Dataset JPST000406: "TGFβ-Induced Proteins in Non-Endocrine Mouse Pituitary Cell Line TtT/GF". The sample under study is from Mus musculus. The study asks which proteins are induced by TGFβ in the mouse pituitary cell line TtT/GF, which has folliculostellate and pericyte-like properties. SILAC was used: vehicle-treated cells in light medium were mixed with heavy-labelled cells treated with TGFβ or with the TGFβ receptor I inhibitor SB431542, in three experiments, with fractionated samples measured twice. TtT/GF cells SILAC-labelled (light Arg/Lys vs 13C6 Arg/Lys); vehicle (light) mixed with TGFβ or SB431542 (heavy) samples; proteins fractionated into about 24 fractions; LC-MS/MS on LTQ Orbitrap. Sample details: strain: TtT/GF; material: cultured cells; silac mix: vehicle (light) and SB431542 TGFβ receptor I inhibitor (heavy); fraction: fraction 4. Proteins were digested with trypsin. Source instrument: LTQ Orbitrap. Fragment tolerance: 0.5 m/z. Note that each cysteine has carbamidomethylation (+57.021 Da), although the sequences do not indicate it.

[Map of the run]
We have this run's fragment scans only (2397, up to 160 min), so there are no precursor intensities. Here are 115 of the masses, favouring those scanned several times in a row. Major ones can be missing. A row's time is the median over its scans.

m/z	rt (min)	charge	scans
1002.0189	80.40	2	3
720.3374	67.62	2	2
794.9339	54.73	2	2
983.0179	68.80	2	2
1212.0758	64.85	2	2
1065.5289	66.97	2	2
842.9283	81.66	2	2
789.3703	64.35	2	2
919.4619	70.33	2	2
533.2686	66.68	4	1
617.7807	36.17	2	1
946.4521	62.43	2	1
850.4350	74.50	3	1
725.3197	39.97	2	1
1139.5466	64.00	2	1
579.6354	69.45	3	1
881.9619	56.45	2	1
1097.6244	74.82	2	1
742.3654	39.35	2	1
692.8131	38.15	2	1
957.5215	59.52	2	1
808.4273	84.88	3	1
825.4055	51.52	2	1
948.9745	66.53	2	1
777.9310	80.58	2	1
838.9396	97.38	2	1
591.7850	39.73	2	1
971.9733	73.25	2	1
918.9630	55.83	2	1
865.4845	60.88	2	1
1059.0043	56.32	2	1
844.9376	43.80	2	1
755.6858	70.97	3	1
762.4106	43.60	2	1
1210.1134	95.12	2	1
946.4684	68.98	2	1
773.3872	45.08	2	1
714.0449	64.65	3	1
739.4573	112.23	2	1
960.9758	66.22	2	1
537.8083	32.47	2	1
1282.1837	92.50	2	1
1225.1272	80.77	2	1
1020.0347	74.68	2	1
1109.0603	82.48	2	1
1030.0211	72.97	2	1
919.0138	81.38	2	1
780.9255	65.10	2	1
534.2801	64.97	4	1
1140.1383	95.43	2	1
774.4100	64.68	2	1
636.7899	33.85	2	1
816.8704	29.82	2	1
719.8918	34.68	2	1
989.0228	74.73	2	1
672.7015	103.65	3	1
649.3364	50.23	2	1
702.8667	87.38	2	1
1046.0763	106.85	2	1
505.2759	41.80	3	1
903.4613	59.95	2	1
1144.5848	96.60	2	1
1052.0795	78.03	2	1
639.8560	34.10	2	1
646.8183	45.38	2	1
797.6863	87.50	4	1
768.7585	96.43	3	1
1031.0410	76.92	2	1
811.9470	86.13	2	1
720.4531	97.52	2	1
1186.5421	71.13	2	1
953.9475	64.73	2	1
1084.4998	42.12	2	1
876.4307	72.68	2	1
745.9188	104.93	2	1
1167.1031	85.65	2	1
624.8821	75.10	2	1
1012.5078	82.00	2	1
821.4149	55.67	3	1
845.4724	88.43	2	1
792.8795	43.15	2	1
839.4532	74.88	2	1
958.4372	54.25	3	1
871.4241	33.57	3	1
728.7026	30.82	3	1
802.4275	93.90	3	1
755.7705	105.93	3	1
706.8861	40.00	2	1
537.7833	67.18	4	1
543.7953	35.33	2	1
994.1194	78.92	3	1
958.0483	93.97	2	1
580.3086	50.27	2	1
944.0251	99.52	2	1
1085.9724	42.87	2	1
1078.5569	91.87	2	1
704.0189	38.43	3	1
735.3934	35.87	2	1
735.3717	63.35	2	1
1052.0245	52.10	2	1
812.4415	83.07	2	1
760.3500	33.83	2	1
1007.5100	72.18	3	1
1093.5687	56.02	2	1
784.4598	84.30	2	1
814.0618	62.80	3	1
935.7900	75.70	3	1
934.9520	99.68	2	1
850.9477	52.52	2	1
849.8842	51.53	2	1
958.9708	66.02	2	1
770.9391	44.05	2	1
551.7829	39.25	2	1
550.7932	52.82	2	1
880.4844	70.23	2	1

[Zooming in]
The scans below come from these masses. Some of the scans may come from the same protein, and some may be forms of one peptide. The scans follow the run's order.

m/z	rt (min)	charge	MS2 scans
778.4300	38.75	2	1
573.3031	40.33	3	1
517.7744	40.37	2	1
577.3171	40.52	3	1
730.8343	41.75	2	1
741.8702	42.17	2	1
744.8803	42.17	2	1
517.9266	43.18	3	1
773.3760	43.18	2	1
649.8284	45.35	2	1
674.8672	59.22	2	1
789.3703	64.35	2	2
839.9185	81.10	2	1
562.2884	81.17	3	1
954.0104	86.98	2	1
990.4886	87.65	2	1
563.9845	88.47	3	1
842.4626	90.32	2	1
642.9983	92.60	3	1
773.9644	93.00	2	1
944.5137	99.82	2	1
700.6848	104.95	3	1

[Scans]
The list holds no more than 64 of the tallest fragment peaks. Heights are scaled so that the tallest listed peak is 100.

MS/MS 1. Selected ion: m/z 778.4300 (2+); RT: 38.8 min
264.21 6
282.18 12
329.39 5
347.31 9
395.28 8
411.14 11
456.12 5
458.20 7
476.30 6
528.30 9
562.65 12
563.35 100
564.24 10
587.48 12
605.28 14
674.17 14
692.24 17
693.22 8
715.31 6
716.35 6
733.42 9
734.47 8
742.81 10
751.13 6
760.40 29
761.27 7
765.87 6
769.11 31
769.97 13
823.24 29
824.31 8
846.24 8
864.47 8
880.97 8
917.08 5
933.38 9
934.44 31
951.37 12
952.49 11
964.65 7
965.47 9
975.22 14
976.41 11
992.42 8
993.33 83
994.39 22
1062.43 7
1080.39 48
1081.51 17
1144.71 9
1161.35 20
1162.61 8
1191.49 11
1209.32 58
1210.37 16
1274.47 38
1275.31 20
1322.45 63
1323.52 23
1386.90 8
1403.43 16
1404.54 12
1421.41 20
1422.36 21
What each peak is: 282.18 (y2 +EK[+6.0201]), 395.28 (y3 +L), 563.35 (y5 +PA), 692.24 (y6 +E), 823.24 (y7 +M), 951.37 (y8 +Q), 1080.39 (y9 +E), 1209.32 (y10 +E), 1322.45 (y11 +I), 1421.41 (y12 +V), 605.28 (b5), 733.42 (b6 +Q), 864.47 (b7 +M), 993.33 (b8 +E), 1161.35 (b10 +PA), 1274.47 (b11 +L), 1403.43 (b12 +E), 674.17 (y6-H2O), 933.38 (y8-H2O), 458.20 (b4-H2O), 715.31 (b6-H2O), 716.35 (b6-NH3), 846.24 (b7-H2O), 975.22 (b8-H2O), 769.11 (prec-H2O++), 564.24 (y5 iso1), 693.22 (y6 iso1), 824.31 (y7 iso1), 976.41 (b8-H2O iso1), 994.39 (b8 iso1), 1081.51 (y9 iso1), 1210.37 (y10 iso1), 1275.31 (b11 iso1), 1323.52 (y11 iso1), 1404.54 (b12 iso1), 1422.36 (y12 iso1)
Peptide candidates:
#1 K[+6.0201]VIEEQMEPALEK[+6.0201] - very strong
From: Leucine-rich PPR motif-containing protein, mitochondrial (Lrpprc, Q6PB66)

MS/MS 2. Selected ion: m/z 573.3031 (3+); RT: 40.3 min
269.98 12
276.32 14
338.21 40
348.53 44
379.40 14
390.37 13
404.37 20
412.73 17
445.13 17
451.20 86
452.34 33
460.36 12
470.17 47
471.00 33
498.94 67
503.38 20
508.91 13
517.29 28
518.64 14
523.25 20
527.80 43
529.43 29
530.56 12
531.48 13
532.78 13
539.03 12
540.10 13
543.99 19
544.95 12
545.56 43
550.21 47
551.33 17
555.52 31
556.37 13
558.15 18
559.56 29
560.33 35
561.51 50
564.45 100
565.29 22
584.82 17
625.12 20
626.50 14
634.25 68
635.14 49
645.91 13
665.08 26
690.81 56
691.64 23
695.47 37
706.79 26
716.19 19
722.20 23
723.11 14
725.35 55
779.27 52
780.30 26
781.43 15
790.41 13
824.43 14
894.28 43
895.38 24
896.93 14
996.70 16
What each peak is: 338.21 (y2 +YR), 451.20 (y3 +I), 550.21 (y4 +V), 665.08 (y5 +D), 722.20 (y6 +G), 779.27 (y7 +G), 390.37 (y7++), 894.28 (y8 +D), 725.35 (y13++), 269.98 (b2 +IR), 695.47 (b6), 824.43 (b7 +E), 412.73 (b7++), 470.17 (b8++ +D), 498.94 (b9++ +G), 584.82 (b11++ +GD), 634.25 (b12++ +V), 690.81 (b13++ +I), 452.34 (y3 iso1), 551.33 (y4 iso1), 780.30 (y7 iso1), 895.38 (y8 iso1)
Peptide candidates:
#1 IRPTVQEDGGDVIYR - very strong
From: NFU1 iron-sulfur cluster scaffold homolog, mitochondrial (Nfu1, Q9QZ23)

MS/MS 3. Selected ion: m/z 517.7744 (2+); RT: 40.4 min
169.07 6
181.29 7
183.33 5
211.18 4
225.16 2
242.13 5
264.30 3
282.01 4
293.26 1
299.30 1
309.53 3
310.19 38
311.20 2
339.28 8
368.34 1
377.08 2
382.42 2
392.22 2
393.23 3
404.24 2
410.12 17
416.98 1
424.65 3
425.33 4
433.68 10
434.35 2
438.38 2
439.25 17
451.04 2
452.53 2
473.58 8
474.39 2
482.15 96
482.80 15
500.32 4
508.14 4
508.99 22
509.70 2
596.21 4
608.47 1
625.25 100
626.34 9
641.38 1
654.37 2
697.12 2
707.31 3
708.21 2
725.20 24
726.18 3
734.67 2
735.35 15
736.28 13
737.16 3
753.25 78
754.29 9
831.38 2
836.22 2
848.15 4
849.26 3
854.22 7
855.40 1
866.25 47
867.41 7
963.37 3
What each peak is: 310.19 (y2 +ER[+6.0201]), 439.25 (y3 +E), 625.25 (y4 +W), 753.25 (y5 +Q), 866.25 (y6 +I), 433.68 (y6++), 963.37 (y7 +P), 482.15 (y7++), 169.07 (b2 +AP), 282.01 (b3 +I), 410.12 (b4 +Q), 596.21 (b5 +W), 725.20 (b6 +E), 854.22 (b7 +E), 735.35 (y5-H2O), 393.23 (b4-NH3), 707.31 (b6-H2O), 508.99 (prec-H2O++), 626.34 (y4 iso1), 726.18 (b6 iso1), 754.29 (y5 iso1), 855.40 (b7 iso1), 867.41 (y6 iso1)
Peptide candidates:
#1 APIQWEER[+6.0201] - very strong
From: Isocitrate dehydrogenase [NAD] subunit alpha, mitochondrial (Idh3a, Q9D6R2)

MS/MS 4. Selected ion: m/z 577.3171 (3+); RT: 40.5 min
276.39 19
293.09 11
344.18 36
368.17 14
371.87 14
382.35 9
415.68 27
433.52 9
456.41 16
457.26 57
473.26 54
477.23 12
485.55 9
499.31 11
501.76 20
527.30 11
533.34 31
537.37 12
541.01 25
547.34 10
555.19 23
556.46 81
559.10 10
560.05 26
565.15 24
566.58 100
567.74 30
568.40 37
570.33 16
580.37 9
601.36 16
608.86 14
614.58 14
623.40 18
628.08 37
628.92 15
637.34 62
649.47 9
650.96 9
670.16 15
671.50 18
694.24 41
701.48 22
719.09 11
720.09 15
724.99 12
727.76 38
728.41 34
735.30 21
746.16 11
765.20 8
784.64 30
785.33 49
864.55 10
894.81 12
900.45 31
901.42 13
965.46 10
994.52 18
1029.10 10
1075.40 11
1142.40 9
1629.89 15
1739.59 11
What each peak is: 344.18 (y2 +YR[+6.0201]), 457.26 (y3 +I), 556.46 (y4 +V), 671.50 (y5 +D), 728.41 (y6 +G), 785.33 (y7 +G), 900.45 (y8 +D), 727.76 (y13++), 701.48 (b6), 415.68 (b7++ +E), 473.26 (b8++ +D), 501.76 (b9++ +G), 637.34 (b12++ +GDV), 694.24 (b13++ +I), 570.33 (y10-H2O++), 719.09 (y13-H2O++), 901.42 (y8 iso1)
Peptide candidates:
#1 IR[+6.0201]PTVQEDGGDVIYR[+6.0201] - very strong
From: NFU1 iron-sulfur cluster scaffold homolog, mitochondrial (Nfu1, Q9QZ23)

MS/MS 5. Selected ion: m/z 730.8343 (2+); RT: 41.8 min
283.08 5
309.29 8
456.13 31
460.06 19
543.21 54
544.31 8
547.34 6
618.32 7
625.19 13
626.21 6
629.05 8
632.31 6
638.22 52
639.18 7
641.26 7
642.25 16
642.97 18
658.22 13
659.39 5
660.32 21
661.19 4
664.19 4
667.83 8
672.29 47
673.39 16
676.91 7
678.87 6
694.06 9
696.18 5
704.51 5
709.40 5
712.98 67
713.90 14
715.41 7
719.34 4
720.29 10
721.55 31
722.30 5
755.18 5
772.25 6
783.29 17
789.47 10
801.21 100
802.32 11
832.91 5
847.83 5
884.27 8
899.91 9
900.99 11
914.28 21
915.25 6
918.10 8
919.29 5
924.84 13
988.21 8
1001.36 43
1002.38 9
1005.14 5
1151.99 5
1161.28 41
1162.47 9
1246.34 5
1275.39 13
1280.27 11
What each peak is: 309.29 (y2 +QR[+6.0201]), 456.13 (y3 +F), 543.21 (y4 +S), 672.29 (y5 +E), 801.21 (y6 +E), 914.28 (y7 +I), 1001.36 (y8 +S), 1161.28 (y9 +C), 1275.39 (y10 +N), 638.22 (y10++), 460.06 (b4), 660.32 (b6 +SI), 918.10 (b8 +EE), 1005.14 (b9 +S), 1280.27 (b11 +FQ), 783.29 (y6-H2O), 283.08 (b3-NH3), 642.25 (b6-H2O), 772.25 (b7-NH3), 988.21 (b9-NH3), 721.55 (prec-H2O++), 544.31 (y4 iso1), 661.19 (b6 iso1), 673.39 (y5 iso1), 802.32 (y6 iso1), 915.25 (y7 iso1), 919.29 (b8 iso1), 1002.38 (y8 iso1), 1162.47 (y9 iso1)
Peptide candidates:
#1 NANCSIEESFQR[+6.0201] - very strong
From: Hydroxymethylglutaryl-CoA lyase, mitochondrial (Hmgcl, P38060)

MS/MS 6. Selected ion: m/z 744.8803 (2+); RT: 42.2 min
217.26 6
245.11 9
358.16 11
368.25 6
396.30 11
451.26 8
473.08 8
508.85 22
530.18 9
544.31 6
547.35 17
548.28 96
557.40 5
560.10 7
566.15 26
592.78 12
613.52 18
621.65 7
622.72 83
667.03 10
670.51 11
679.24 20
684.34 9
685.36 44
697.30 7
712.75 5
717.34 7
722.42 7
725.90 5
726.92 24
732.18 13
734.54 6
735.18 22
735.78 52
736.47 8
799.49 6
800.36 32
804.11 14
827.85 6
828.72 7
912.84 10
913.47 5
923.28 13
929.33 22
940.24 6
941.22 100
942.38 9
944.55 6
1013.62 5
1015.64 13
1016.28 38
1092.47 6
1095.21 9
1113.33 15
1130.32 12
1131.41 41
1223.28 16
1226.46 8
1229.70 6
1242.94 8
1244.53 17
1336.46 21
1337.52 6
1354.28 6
What each peak is: 451.26 (y4), 548.28 (y5 +P), 685.36 (y6 +H), 800.36 (y7 +D), 929.33 (y8 +E), 1016.28 (y9 +S), 508.85 (y9++), 1131.41 (y10 +D), 566.15 (y10++), 1244.53 (y11 +L), 622.72 (y11++), 679.24 (y12++ +L), 245.11 (b2 +ML), 358.16 (b3 +L), 473.08 (b4 +D), 560.10 (b5 +S), 804.11 (b7 +ED), 941.22 (b8 +H), 1095.21 (b10 +PG), 1223.28 (b11 +Q), 1336.46 (b12 +L), 530.18 (y5-H2O), 1113.33 (y10-H2O), 1226.46 (y11-H2O), 923.28 (b8-H2O), 735.78 (prec-H2O++), 942.38 (b8 iso1), 1337.52 (b12 iso1)
Peptide candidates:
#1 MLLDSEDHPGQLK[+6.0201] - very strong
From: Pyrroline-5-carboxylate reductase 2 (Pycr2, Q922Q4)

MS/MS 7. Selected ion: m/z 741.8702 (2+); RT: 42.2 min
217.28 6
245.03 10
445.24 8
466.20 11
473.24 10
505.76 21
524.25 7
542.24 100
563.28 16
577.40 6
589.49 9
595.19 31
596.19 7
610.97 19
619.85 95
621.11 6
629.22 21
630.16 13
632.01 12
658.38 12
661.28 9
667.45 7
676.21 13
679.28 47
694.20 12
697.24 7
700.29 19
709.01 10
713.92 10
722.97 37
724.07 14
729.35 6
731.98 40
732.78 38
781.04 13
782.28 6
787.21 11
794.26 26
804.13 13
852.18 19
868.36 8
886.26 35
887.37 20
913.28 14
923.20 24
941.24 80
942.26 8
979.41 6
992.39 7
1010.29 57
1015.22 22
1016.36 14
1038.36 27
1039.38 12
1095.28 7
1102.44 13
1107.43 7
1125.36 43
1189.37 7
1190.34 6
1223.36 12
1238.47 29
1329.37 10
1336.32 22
Compared with scan 6, this peptide measures about 6.02 Da lighter. Recurring here: that scan's b2, b4, b7, b8, b10 and b11. Moved by the same mass, divided by the ion's charge: scan 6's y5 to 542.24, y6 to 679.28, y7 to 794.26, y9 to 1010.29, y9++ to 505.76.
What each peak is: 542.24 (y5), 679.28 (y6 +H), 794.26 (y7 +D), 1010.29 (y9 +SE), 505.76 (y9++), 1125.36 (y10 +D), 563.28 (y10++), 1238.47 (y11 +L), 619.85 (y11++), 676.21 (y12++ +L), 245.03 (b2 +ML), 473.24 (b4 +LD), 804.13 (b7 +SED), 941.24 (b8 +H), 1038.36 (b9 +P), 1095.28 (b10 +G), 1223.36 (b11 +Q), 524.25 (y5-H2O), 992.39 (y9-H2O), 1107.43 (y10-H2O), 913.28 (a8), 445.24 (y4 or a4), 661.28 (y6-H2O or a6), 923.20 (y8 or b8-H2O), 942.26 (b8 iso1), 1039.38 (b9 iso1)
Peptide candidates:
#1 MLLDSEDHPGQLK - very strong
From: Pyrroline-5-carboxylate reductase 2 (Pycr2, Q922Q4)

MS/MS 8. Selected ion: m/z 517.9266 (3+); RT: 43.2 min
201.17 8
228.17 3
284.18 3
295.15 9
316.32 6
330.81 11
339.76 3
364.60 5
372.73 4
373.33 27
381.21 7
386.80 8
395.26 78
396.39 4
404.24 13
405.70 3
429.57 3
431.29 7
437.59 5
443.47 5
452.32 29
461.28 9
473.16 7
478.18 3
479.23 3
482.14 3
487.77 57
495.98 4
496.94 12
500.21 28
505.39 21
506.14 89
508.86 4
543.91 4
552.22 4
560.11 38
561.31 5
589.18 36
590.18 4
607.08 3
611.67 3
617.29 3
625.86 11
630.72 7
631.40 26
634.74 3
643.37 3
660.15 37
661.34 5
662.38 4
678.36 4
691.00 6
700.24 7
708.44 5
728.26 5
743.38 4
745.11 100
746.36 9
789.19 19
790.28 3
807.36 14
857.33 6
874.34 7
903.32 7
What each peak is: 284.18 (y2 +MK[+6.0201]), 431.29 (y3 +F), 560.11 (y4 +E), 631.40 (y5 +A), 745.11 (y6 +N), 373.33 (y6++), 874.34 (y7 +E), 473.16 (y8++ +A), 479.23 (b4), 678.36 (b6 +QA), 339.76 (b6++), 807.36 (b7 +E), 404.24 (b7++), 496.94 (b9++ +NA), 634.74 (b11++ +EF), 700.24 (b12++ +M), 589.18 (b5-H2O), 330.81 (b6-H2O++), 395.26 (b7-H2O++), 452.32 (b8-H2O++), 487.77 (b9-H2O++), 625.86 (b11-H2O++), 461.28 (b8++ or b4-H2O)
Peptide candidates:
#1 EVHIQAENAEFMK[+6.0201] - very strong
From: Heme oxygenase 1 (Hmox1, P14901)

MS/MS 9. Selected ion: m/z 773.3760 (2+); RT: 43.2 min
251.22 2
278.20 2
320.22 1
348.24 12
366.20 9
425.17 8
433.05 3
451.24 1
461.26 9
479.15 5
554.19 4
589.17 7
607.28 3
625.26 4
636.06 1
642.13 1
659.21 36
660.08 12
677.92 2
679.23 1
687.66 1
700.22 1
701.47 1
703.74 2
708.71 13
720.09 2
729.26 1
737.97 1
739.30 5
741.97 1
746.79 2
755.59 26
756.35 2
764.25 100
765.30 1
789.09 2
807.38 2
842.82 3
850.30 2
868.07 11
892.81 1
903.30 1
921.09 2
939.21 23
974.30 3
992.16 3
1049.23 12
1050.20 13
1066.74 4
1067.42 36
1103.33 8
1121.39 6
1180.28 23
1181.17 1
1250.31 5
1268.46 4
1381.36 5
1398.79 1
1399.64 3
Relative to scan 8, this peptide measures about 6.02 Da lighter. Shared peaks include scan 8's b4. Moved by the same mass: scan 8's y3 to 425.17, y4 to 554.19, y5 to 625.26, y6 to 739.30, y7 to 868.07.
What each peak is: 425.17 (y3 +FMK), 554.19 (y4 +E), 625.26 (y5 +A), 739.30 (y6 +N), 868.07 (y7 +E), 939.21 (y8 +A), 1067.42 (y9 +Q), 1180.28 (y10 +I), 659.21 (y11++ +H), 708.71 (y12++ +V), 366.20 (b3 +EVH), 479.15 (b4 +I), 992.16 (b9), 1121.39 (b10 +E), 1268.46 (b11 +F), 1049.23 (y9-H2O), 1050.20 (y9-NH3), 348.24 (b3-H2O), 589.17 (b5-H2O), 789.09 (b7-H2O), 974.30 (b9-H2O), 1103.33 (b10-H2O), 1250.31 (b11-H2O), 1381.36 (b12-H2O), 764.25 (prec-H2O++), 1181.17 (y10 iso1)
Peptide candidates:
#1 EVHIQAENAEFMK - very strong
From: Heme oxygenase 1 (Hmox1, P14901)

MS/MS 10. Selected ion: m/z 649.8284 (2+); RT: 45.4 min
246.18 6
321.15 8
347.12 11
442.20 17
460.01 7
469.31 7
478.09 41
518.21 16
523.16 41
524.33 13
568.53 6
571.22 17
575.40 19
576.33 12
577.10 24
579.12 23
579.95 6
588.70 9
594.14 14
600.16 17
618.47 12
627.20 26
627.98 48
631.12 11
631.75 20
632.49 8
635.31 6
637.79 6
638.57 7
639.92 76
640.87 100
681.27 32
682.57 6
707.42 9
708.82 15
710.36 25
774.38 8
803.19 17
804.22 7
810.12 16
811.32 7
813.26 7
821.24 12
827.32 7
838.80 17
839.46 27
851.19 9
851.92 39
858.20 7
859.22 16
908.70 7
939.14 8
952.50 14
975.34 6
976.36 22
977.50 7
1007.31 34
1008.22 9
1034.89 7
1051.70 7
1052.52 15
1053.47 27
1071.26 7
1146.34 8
What each peak is: 478.09 (y4), 579.12 (y5 +T), 710.36 (y6 +M), 839.46 (y7 +E), 952.50 (y8 +L), 1053.47 (y9 +T), 246.18 (b2 +MN), 347.12 (b3 +T), 460.01 (b4 +L), 821.24 (b7 +EMT), 1146.34 (b10 +PEV), 442.20 (b4-H2O), 571.22 (b5-H2O), 803.19 (b7-H2O), 640.87 (prec-H2O++), 579.95 (y5 iso1)
Peptide candidates:
#1 MNTLEMTPEVK[+6.0201] - very strong
From: Heme oxygenase 1 (Hmox1, P14901)

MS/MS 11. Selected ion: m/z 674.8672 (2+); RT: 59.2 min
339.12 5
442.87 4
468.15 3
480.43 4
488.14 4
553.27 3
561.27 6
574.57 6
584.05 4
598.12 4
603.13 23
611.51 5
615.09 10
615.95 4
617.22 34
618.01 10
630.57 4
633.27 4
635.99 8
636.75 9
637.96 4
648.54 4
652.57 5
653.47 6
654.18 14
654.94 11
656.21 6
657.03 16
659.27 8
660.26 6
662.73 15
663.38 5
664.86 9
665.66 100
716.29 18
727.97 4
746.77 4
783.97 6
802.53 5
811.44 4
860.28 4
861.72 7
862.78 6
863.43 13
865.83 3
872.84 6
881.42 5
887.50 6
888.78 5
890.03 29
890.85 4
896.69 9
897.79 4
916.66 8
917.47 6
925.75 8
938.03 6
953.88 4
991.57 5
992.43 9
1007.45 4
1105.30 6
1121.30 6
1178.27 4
What each peak is: 488.14 (y4), 603.13 (y5 +D), 716.29 (y6 +I), 863.43 (y7 +F), 992.43 (y8 +E), 633.27 (b5), 339.12 (b3-H2O), 468.15 (b4-H2O), 615.09 (b5-H2O), 665.66 (prec-H2O++), 615.95 (b5-H2O iso1)
Peptide candidates:
#1 ENLEFIDVHVK[+6.0201] - very strong
From: Leukocyte elastase inhibitor A (Serpinb1a, Q9D154)

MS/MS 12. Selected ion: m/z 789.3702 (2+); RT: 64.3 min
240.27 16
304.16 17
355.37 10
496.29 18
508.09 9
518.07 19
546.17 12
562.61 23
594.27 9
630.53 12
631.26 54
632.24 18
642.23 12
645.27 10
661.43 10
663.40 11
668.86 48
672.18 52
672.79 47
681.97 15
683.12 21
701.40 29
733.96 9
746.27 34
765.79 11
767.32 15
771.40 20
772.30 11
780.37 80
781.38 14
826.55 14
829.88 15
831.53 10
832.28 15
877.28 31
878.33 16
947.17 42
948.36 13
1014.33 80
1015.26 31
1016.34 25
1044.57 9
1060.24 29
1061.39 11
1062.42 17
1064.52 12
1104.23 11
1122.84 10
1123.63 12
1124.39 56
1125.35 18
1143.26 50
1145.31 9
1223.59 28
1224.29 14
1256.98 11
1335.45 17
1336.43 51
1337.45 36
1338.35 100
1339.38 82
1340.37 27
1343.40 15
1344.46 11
What each peak is: 240.27 (y2 +SK[+6.0201]), 518.07 (y4 +YD), 631.26 (y5 +I), 746.27 (y6 +D), 877.28 (y7 +M), 1014.33 (y8 +H), 1143.26 (y9 +E), 1343.40 (y11 +SL), 672.18 (y11++), 832.28 (b7), 947.17 (b8 +D), 1060.24 (b9 +I), 1223.59 (b10 +Y), 1338.35 (b11 +D), 304.16 (b3-H2O), 546.17 (b5-H2O), 683.12 (b6-H2O), 780.37 (prec-H2O++), 632.24 (y5 iso1), 878.33 (y7 iso1), 948.36 (b8 iso1), 1015.26 (y8 iso1), 1061.39 (b9 iso1), 1339.38 (b11 iso1), 1344.46 (y11 iso1)
Peptide candidates:
#1 SFSLEHMDIYDSK[+6.0201] - very strong
From: Ectonucleotide pyrophosphatase/phosphodiesterase family member 5 (Enpp5, Q9EQG7)

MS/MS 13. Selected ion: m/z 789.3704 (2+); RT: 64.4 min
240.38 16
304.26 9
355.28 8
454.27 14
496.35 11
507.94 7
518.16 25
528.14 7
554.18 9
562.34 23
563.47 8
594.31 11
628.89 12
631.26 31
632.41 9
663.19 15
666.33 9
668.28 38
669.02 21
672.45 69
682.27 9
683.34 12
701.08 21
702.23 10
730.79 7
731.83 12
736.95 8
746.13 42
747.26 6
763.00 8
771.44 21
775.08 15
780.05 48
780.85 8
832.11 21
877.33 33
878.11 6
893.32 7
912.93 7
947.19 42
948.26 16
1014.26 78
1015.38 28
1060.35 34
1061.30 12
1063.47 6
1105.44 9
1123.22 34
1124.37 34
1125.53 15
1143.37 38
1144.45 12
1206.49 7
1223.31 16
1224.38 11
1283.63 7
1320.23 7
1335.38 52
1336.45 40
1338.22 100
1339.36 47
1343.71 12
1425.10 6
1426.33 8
The same precursor as scan 12 and at about the same time. The peaks in common include scan 12's b11, y4, y5, y6, y7, y8, y9 and y11++.
What each peak is: 518.16 (y4), 631.26 (y5 +I), 746.13 (y6 +D), 877.33 (y7 +M), 1014.26 (y8 +H), 507.94 (y8++), 1143.37 (y9 +E), 628.89 (y10++ +L), 672.45 (y11++ +S), 701.08 (b6), 832.11 (b7 +M), 947.19 (b8 +D), 1060.35 (b9 +I), 1223.31 (b10 +Y), 1338.22 (b11 +D), 663.19 (y11-H2O++), 1320.23 (b11-H2O), 780.05 (prec-H2O++), 632.41 (y5 iso1), 702.23 (b6 iso1), 747.26 (y6 iso1), 948.26 (b8 iso1), 1015.38 (y8 iso1), 1061.30 (b9 iso1), 1144.45 (y9 iso1), 1224.38 (b10 iso1), 1339.36 (b11 iso1)
Peptide candidates:
#1 SFSLEHMDIYDSK[+6.0201] - very strong
From: Ectonucleotide pyrophosphatase/phosphodiesterase family member 5 (Enpp5, Q9EQG7)

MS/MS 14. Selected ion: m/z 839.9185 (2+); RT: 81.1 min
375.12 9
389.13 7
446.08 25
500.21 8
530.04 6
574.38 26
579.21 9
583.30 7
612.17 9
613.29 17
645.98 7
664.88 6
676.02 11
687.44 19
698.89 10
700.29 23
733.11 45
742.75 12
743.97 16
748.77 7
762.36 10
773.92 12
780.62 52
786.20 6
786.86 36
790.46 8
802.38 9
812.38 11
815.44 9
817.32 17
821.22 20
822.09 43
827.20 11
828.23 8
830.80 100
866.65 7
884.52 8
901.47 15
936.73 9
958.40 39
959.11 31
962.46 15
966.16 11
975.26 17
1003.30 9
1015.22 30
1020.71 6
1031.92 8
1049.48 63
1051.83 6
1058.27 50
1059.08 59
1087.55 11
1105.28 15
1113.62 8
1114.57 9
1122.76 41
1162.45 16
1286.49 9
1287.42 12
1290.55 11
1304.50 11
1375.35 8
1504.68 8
What each peak is: 375.12 (y3 +AER), 446.08 (y4 +A), 574.38 (y5 +Q), 687.44 (y6 +L), 962.46 (y8 +QF), 1049.48 (y9 +S), 1162.45 (y10 +I), 1290.55 (y11 +Q), 645.98 (y11++), 389.13 (b3 +QME), 1304.50 (b11), 1504.68 (b13 +AE), 500.21 (b4-NH3), 612.17 (b5-H2O), 613.29 (b5-NH3), 700.29 (b6-NH3), 827.20 (b7-H2O), 975.26 (b8-NH3), 1087.55 (b9-H2O), 1286.49 (b11-H2O), 1287.42 (b11-NH3), 817.32 (y7-NH3 or a7), 830.80 (prec-H2O++)
Peptide candidates:
#1 QMEQISQFLQAAER - very strong
From: Transgelin-2 (Tagln2, Q9WVA4)

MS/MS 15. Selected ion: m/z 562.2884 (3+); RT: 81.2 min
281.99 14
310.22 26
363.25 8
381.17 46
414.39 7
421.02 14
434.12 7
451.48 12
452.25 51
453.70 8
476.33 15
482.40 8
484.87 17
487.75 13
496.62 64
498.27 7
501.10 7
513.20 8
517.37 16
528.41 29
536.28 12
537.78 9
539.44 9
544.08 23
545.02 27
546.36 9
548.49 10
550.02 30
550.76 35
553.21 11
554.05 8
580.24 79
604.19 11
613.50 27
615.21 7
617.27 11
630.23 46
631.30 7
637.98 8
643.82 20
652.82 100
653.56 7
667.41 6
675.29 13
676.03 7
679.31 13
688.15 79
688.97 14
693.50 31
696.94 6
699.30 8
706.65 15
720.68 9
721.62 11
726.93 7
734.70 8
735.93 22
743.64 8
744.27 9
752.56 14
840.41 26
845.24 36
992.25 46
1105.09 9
Against scan 14, this peptide measures about 6.02 Da heavier. Moved by the same mass: that scan's y3 to 381.17, y4 to 452.25, y5 to 580.24, y6 to 693.50.
What each peak is: 310.22 (y2 +ER[+6.0201]), 381.17 (y3 +A), 452.25 (y4 +A), 580.24 (y5 +Q), 693.50 (y6 +L), 840.41 (y7 +F), 421.02 (y7++), 484.87 (y8++ +Q), 528.41 (y9++ +S), 630.23 (b5), 845.24 (b7 +SQ), 992.25 (b8 +F), 496.62 (b8++), 553.21 (b9++ +L), 617.27 (b10++ +Q), 652.82 (b11++ +A), 688.15 (b12++ +A), 363.25 (y3-H2O), 434.12 (y4-H2O), 675.29 (y6-H2O), 699.30 (b6-H2O), 487.75 (b8-H2O++), 643.82 (b11-H2O++), 679.31 (b12-H2O++), 631.30 (b5 iso1)
Peptide candidates:
#1 QMEQISQFLQAAER[+6.0201] - very strong
From: Transgelin-2 (Tagln2, Q9WVA4)

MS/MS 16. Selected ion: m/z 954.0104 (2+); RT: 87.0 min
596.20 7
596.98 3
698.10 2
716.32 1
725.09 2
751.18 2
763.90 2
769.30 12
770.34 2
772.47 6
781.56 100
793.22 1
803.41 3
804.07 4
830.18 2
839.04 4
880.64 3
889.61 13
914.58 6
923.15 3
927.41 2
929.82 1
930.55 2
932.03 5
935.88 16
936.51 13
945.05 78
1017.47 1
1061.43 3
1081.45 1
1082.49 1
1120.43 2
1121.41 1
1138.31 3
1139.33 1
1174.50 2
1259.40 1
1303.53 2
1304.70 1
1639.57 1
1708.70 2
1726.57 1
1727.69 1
What each peak is: 769.30 (y7), 596.20 (y10++ +LFR[+6.0201]), 781.56 (y13++ +LQE), 839.04 (y14++ +D), 889.61 (y15++ +T), 1138.31 (b9), 763.90 (b13++), 914.58 (y8-NH3), 1061.43 (y9-NH3), 1174.50 (y10-NH3), 1303.53 (y11-NH3), 772.47 (y13-H2O++), 698.10 (b6-H2O), 1120.43 (b9-H2O), 945.05 (prec-H2O++), 770.34 (y7 iso1), 1139.33 (b9 iso1), 1304.70 (y11-NH3 iso1)
Peptide candidates:
#1 ETDLQELFR[+6.0201]PFGSISR[+6.0201] - very strong
From: Eukaryotic translation initiation factor 3 subunit G (Eif3g, Q9Z1D1)

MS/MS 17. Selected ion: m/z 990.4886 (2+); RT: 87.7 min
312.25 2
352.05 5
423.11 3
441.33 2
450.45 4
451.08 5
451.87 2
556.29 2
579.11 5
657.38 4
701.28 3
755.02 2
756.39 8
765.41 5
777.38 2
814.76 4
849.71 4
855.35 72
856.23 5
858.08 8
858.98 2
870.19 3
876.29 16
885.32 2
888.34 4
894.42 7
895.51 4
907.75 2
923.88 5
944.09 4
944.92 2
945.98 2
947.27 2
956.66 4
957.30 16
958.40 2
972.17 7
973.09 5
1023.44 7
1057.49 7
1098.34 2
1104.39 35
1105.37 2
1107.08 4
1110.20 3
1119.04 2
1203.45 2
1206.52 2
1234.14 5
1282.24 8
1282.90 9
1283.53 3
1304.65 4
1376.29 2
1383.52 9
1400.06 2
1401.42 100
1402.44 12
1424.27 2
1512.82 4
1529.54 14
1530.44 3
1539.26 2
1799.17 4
What each peak is: 870.19 (y7), 957.30 (y8 +S), 1104.39 (y9 +F), 1203.45 (y10 +V), 1401.42 (y12 +PT), 701.28 (y12++), 1529.54 (y13 +Q), 765.41 (y13++), 814.76 (y14++ +V), 888.34 (y15++ +F), 352.05 (b3 +GFF), 451.08 (b4 +V), 579.11 (b5 +Q), 777.38 (b7 +PT), 876.29 (b8 +V), 1023.44 (b9 +F), 1383.52 (y12-H2O), 1206.52 (b11-H2O), 756.39 (y13-H2O++ or y6), 958.40 (y8 iso1), 1105.37 (y9 iso1), 1402.44 (y12 iso1), 1530.44 (y13 iso1)
Peptide candidates:
#1 GFFVQPTVFSNVTDEMR[+6.0201] - very strong
From: Aldehyde dehydrogenase 1A1 (Aldh1a1, P24549) (or a close relative)

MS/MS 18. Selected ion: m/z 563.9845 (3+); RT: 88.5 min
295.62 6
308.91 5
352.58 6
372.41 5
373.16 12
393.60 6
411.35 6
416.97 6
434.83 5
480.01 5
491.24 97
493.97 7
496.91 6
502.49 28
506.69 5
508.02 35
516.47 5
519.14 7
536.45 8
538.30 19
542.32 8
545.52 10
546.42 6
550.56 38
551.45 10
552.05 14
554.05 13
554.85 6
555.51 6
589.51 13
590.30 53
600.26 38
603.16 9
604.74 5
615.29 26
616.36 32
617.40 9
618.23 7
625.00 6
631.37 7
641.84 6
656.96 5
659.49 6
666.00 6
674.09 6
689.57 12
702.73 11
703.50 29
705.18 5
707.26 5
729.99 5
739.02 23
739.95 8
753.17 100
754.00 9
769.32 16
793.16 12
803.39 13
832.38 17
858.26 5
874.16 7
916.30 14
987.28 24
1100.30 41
What each peak is: 491.24 (y4), 590.30 (y5 +V), 703.50 (y6 +I), 832.38 (y7 +E), 416.97 (y7++), 538.30 (y9++ +NE), 631.37 (y10++ +W), 753.17 (y12++ +PF), 615.29 (b5), 858.26 (b7 +NE), 987.28 (b8 +E), 1100.30 (b9 +I), 550.56 (b9++), 600.26 (b10++ +V), 769.32 (b13++ +PQI)
Peptide candidates:
#1 ALPFWNEEIVPQIK[+6.0201] - very strong
From: Phosphoglycerate mutase 1 (Pgam1, Q9DBJ1)

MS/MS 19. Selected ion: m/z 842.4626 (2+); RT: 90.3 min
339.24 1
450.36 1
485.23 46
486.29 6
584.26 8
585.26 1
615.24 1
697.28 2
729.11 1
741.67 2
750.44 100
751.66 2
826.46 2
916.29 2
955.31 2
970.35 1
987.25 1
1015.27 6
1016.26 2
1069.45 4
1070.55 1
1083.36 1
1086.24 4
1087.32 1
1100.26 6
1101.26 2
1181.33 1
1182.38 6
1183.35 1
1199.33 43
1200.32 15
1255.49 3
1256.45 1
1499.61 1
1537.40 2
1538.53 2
Compared with scan 18, the neutral mass is about 6.02 Da lighter. Shared peaks include scan 18's b8 and b9. Shifted by that mass, divided by the ion's charge: that scan's y4 to 485.23, y5 to 584.26, y6 to 697.28, y7 to 826.46, y12++ to 750.44.
What each peak is: 485.23 (y4), 584.26 (y5 +V), 697.28 (y6 +I), 826.46 (y7 +E), 955.31 (y8 +E), 1069.45 (y9 +N), 1255.49 (y10 +W), 750.44 (y12++ +PF), 987.25 (b8), 1100.26 (b9 +I), 1199.33 (b10 +V), 1537.40 (b13 +PQI), 1182.38 (b10-NH3), 486.29 (y4 iso1), 585.26 (y5 iso1), 1070.55 (y9 iso1), 1101.26 (b9 iso1), 1183.35 (b10-NH3 iso1), 1200.32 (b10 iso1), 1256.45 (y10 iso1), 1538.53 (b13 iso1)
Peptide candidates:
#1 ALPFWNEEIVPQIK - very strong
From: Phosphoglycerate mutase 1 (Pgam1, Q9DBJ1)

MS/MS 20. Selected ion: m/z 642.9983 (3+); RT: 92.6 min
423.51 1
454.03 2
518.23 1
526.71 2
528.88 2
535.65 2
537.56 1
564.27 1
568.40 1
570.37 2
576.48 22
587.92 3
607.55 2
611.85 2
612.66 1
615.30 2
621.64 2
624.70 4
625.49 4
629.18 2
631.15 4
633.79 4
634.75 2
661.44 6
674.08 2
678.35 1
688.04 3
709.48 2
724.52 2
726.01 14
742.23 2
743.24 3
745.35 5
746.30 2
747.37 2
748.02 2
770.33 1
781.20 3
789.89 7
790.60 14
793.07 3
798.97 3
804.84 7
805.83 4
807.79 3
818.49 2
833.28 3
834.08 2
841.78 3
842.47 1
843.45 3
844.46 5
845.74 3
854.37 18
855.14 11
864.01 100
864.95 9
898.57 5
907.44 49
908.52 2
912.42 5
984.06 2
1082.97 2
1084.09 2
What each peak is: 745.35 (y7), 844.46 (y8 +V), 587.92 (y11++ +CAV), 661.44 (y12++ +F), 726.01 (y13++ +E), 790.60 (y14++ +E), 864.01 (y15++ +F), 576.48 (y15+++), 907.44 (y16++ +S), 746.30 (y7 iso1)
Peptide candidates:
#1 ISFEEFCAVVGGLDIHK[+6.0201] - very strong
From: Calcineurin subunit B type 1 (Ppp3r1, Q63810)

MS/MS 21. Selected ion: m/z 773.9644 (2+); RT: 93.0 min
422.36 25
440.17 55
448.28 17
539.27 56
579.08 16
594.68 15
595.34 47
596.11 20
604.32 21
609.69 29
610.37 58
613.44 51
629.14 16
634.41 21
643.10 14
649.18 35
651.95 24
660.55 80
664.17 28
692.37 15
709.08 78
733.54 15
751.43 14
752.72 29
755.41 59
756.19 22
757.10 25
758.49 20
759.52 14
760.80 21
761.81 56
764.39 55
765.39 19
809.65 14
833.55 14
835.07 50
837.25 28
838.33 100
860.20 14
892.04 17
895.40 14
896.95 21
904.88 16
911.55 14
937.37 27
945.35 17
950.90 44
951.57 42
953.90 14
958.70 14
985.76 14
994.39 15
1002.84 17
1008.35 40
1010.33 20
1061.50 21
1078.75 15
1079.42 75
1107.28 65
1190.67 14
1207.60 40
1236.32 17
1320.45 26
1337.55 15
What each peak is: 440.17 (y4), 539.27 (y5 +V), 610.37 (y6 +A), 709.08 (y7 +V), 838.33 (y8 +E), 951.57 (y9 +L), 1079.42 (y10 +Q), 1207.60 (y11 +Q), 604.32 (y11++), 1320.45 (y12 +L), 937.37 (b8), 1008.35 (b9 +A), 1107.28 (b10 +V), 1337.55 (b12 +ET), 1061.50 (y10-H2O), 579.08 (b5-NH3), 692.37 (b6-NH3 or y7-NH3)
Peptide candidates:
#1 LLLQQLEVAVETGK[+6.0201] - very strong
From: N-alpha-acetyltransferase 25, NatB auxiliary subunit (Naa25, Q8BWZ3)

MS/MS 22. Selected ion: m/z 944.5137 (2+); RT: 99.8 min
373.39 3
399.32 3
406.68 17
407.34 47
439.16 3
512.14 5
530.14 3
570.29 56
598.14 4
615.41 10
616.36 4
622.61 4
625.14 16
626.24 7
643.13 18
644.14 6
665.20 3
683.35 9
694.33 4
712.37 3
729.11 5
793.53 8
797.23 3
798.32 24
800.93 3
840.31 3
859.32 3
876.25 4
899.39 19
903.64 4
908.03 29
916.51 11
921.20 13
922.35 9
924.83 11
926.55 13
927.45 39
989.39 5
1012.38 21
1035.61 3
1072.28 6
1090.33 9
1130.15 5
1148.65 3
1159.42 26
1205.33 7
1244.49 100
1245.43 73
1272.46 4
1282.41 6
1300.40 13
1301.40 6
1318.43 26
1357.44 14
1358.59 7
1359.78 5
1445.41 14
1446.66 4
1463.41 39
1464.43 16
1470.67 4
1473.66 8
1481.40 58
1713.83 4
What each peak is: 407.34 (y3 +PER[+6.0201]), 570.29 (y4 +Y), 683.35 (y5 +L), 798.32 (y6 +D), 899.39 (y7 +T), 1012.38 (y8 +L), 1159.42 (y9 +F), 1272.46 (y10 +L), 1473.66 (y12 +NS), 729.11 (b7), 876.25 (b8 +F), 989.39 (b9 +L), 1090.33 (b10 +T), 1318.43 (b12 +DL), 1481.40 (b13 +Y), 665.20 (y5-H2O), 512.14 (b5-NH3), 598.14 (b6-H2O), 712.37 (b7-NH3), 859.32 (b8-NH3)
Peptide candidates:
#1 STLINSLFLTDLYPER[+6.0201] - very strong
From: Septin-2 (Septin2, P42208)

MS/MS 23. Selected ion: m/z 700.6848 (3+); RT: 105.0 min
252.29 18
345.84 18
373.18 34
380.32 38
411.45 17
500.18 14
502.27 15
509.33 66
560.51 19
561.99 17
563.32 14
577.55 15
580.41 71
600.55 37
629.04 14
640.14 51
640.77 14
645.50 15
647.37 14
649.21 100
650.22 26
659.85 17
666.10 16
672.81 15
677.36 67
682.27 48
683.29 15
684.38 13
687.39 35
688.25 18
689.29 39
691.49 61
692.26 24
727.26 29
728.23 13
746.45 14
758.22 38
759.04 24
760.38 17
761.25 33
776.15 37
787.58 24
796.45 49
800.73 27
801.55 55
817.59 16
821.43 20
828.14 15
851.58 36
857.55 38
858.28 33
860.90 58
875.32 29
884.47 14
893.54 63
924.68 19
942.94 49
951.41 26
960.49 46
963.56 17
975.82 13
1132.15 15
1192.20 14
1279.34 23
What each peak is: 252.29 (y2 +AR[+6.0201]), 380.32 (y3 +Q), 509.33 (y4 +E), 580.41 (y5 +A), 821.43 (y7 +LQ), 411.45 (y7++), 828.14 (y14++), 893.54 (y15++ +M), 942.94 (y16++ +V), 677.36 (b6), 640.14 (b11++), 761.25 (b13++ +LQ), 796.45 (b14++ +A), 860.90 (b15++ +E), 960.49 (b17++ +QA), 563.32 (y5-NH3), 884.47 (y15-H2O++), 787.58 (b14-H2O++)
Peptide candidates:
#1 NTVMCAVVEQFLQAEQAR[+6.0201] - very strong
From: E3 ubiquitin/ISG15 ligase TRIM25 (Trim25, Q61510)

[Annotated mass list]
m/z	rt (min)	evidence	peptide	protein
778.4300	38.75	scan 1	K[+6.0201]VIEEQMEPALEK[+6.0201]	Lrpprc
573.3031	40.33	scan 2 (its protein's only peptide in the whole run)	IRPTVQEDGGDVIYR	Nfu1 (rests on one peptide)
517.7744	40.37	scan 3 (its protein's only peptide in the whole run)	APIQWEER[+6.0201]	Idh3a (rests on one peptide)
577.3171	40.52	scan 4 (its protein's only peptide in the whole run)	IR[+6.0201]PTVQEDGGDVIYR[+6.0201]	Nfu1 (rests on one peptide)
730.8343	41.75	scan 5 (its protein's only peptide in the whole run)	NANCSIEESFQR[+6.0201]	Hmgcl (rests on one peptide)
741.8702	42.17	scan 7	MLLDSEDHPGQLK	Pycr2
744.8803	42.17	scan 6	MLLDSEDHPGQLK[+6.0201]	Pycr2
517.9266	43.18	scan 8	EVHIQAENAEFMK[+6.0201]	Hmox1
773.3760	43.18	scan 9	EVHIQAENAEFMK	Hmox1
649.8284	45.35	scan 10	MNTLEMTPEVK[+6.0201]	Hmox1
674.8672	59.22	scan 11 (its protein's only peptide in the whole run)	ENLEFIDVHVK[+6.0201]	Serpinb1a (rests on one peptide)
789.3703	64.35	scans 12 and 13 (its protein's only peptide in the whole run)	SFSLEHMDIYDSK[+6.0201]	Enpp5 (rests on one peptide)
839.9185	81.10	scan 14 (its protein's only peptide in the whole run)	QMEQISQFLQAAER	Tagln2 (rests on one peptide)
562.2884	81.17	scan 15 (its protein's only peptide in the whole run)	QMEQISQFLQAAER[+6.0201]	Tagln2 (rests on one peptide)
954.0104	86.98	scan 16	ETDLQELFR[+6.0201]PFGSISR[+6.0201]	Eif3g
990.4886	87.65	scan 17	GFFVQPTVFSNVTDEMR[+6.0201]	Aldh1a1 (or a close relative)
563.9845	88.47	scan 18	ALPFWNEEIVPQIK[+6.0201]	Pgam1
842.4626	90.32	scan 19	ALPFWNEEIVPQIK	Pgam1
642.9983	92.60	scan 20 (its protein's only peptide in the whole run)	ISFEEFCAVVGGLDIHK[+6.0201]	Ppp3r1 (rests on one peptide)
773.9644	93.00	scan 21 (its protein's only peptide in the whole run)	LLLQQLEVAVETGK[+6.0201]	Naa25 (rests on one peptide)
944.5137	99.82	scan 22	STLINSLFLTDLYPER[+6.0201]	Septin2
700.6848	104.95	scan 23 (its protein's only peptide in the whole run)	NTVMCAVVEQFLQAEQAR[+6.0201]	Trim25 (rests on one peptide)

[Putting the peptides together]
- Scans 8, 9 and 10: 2 peptides of Heme oxygenase 1 (Hmox1, P14901). These scans cover residues 23-35 and 186-196 of its 289 residues.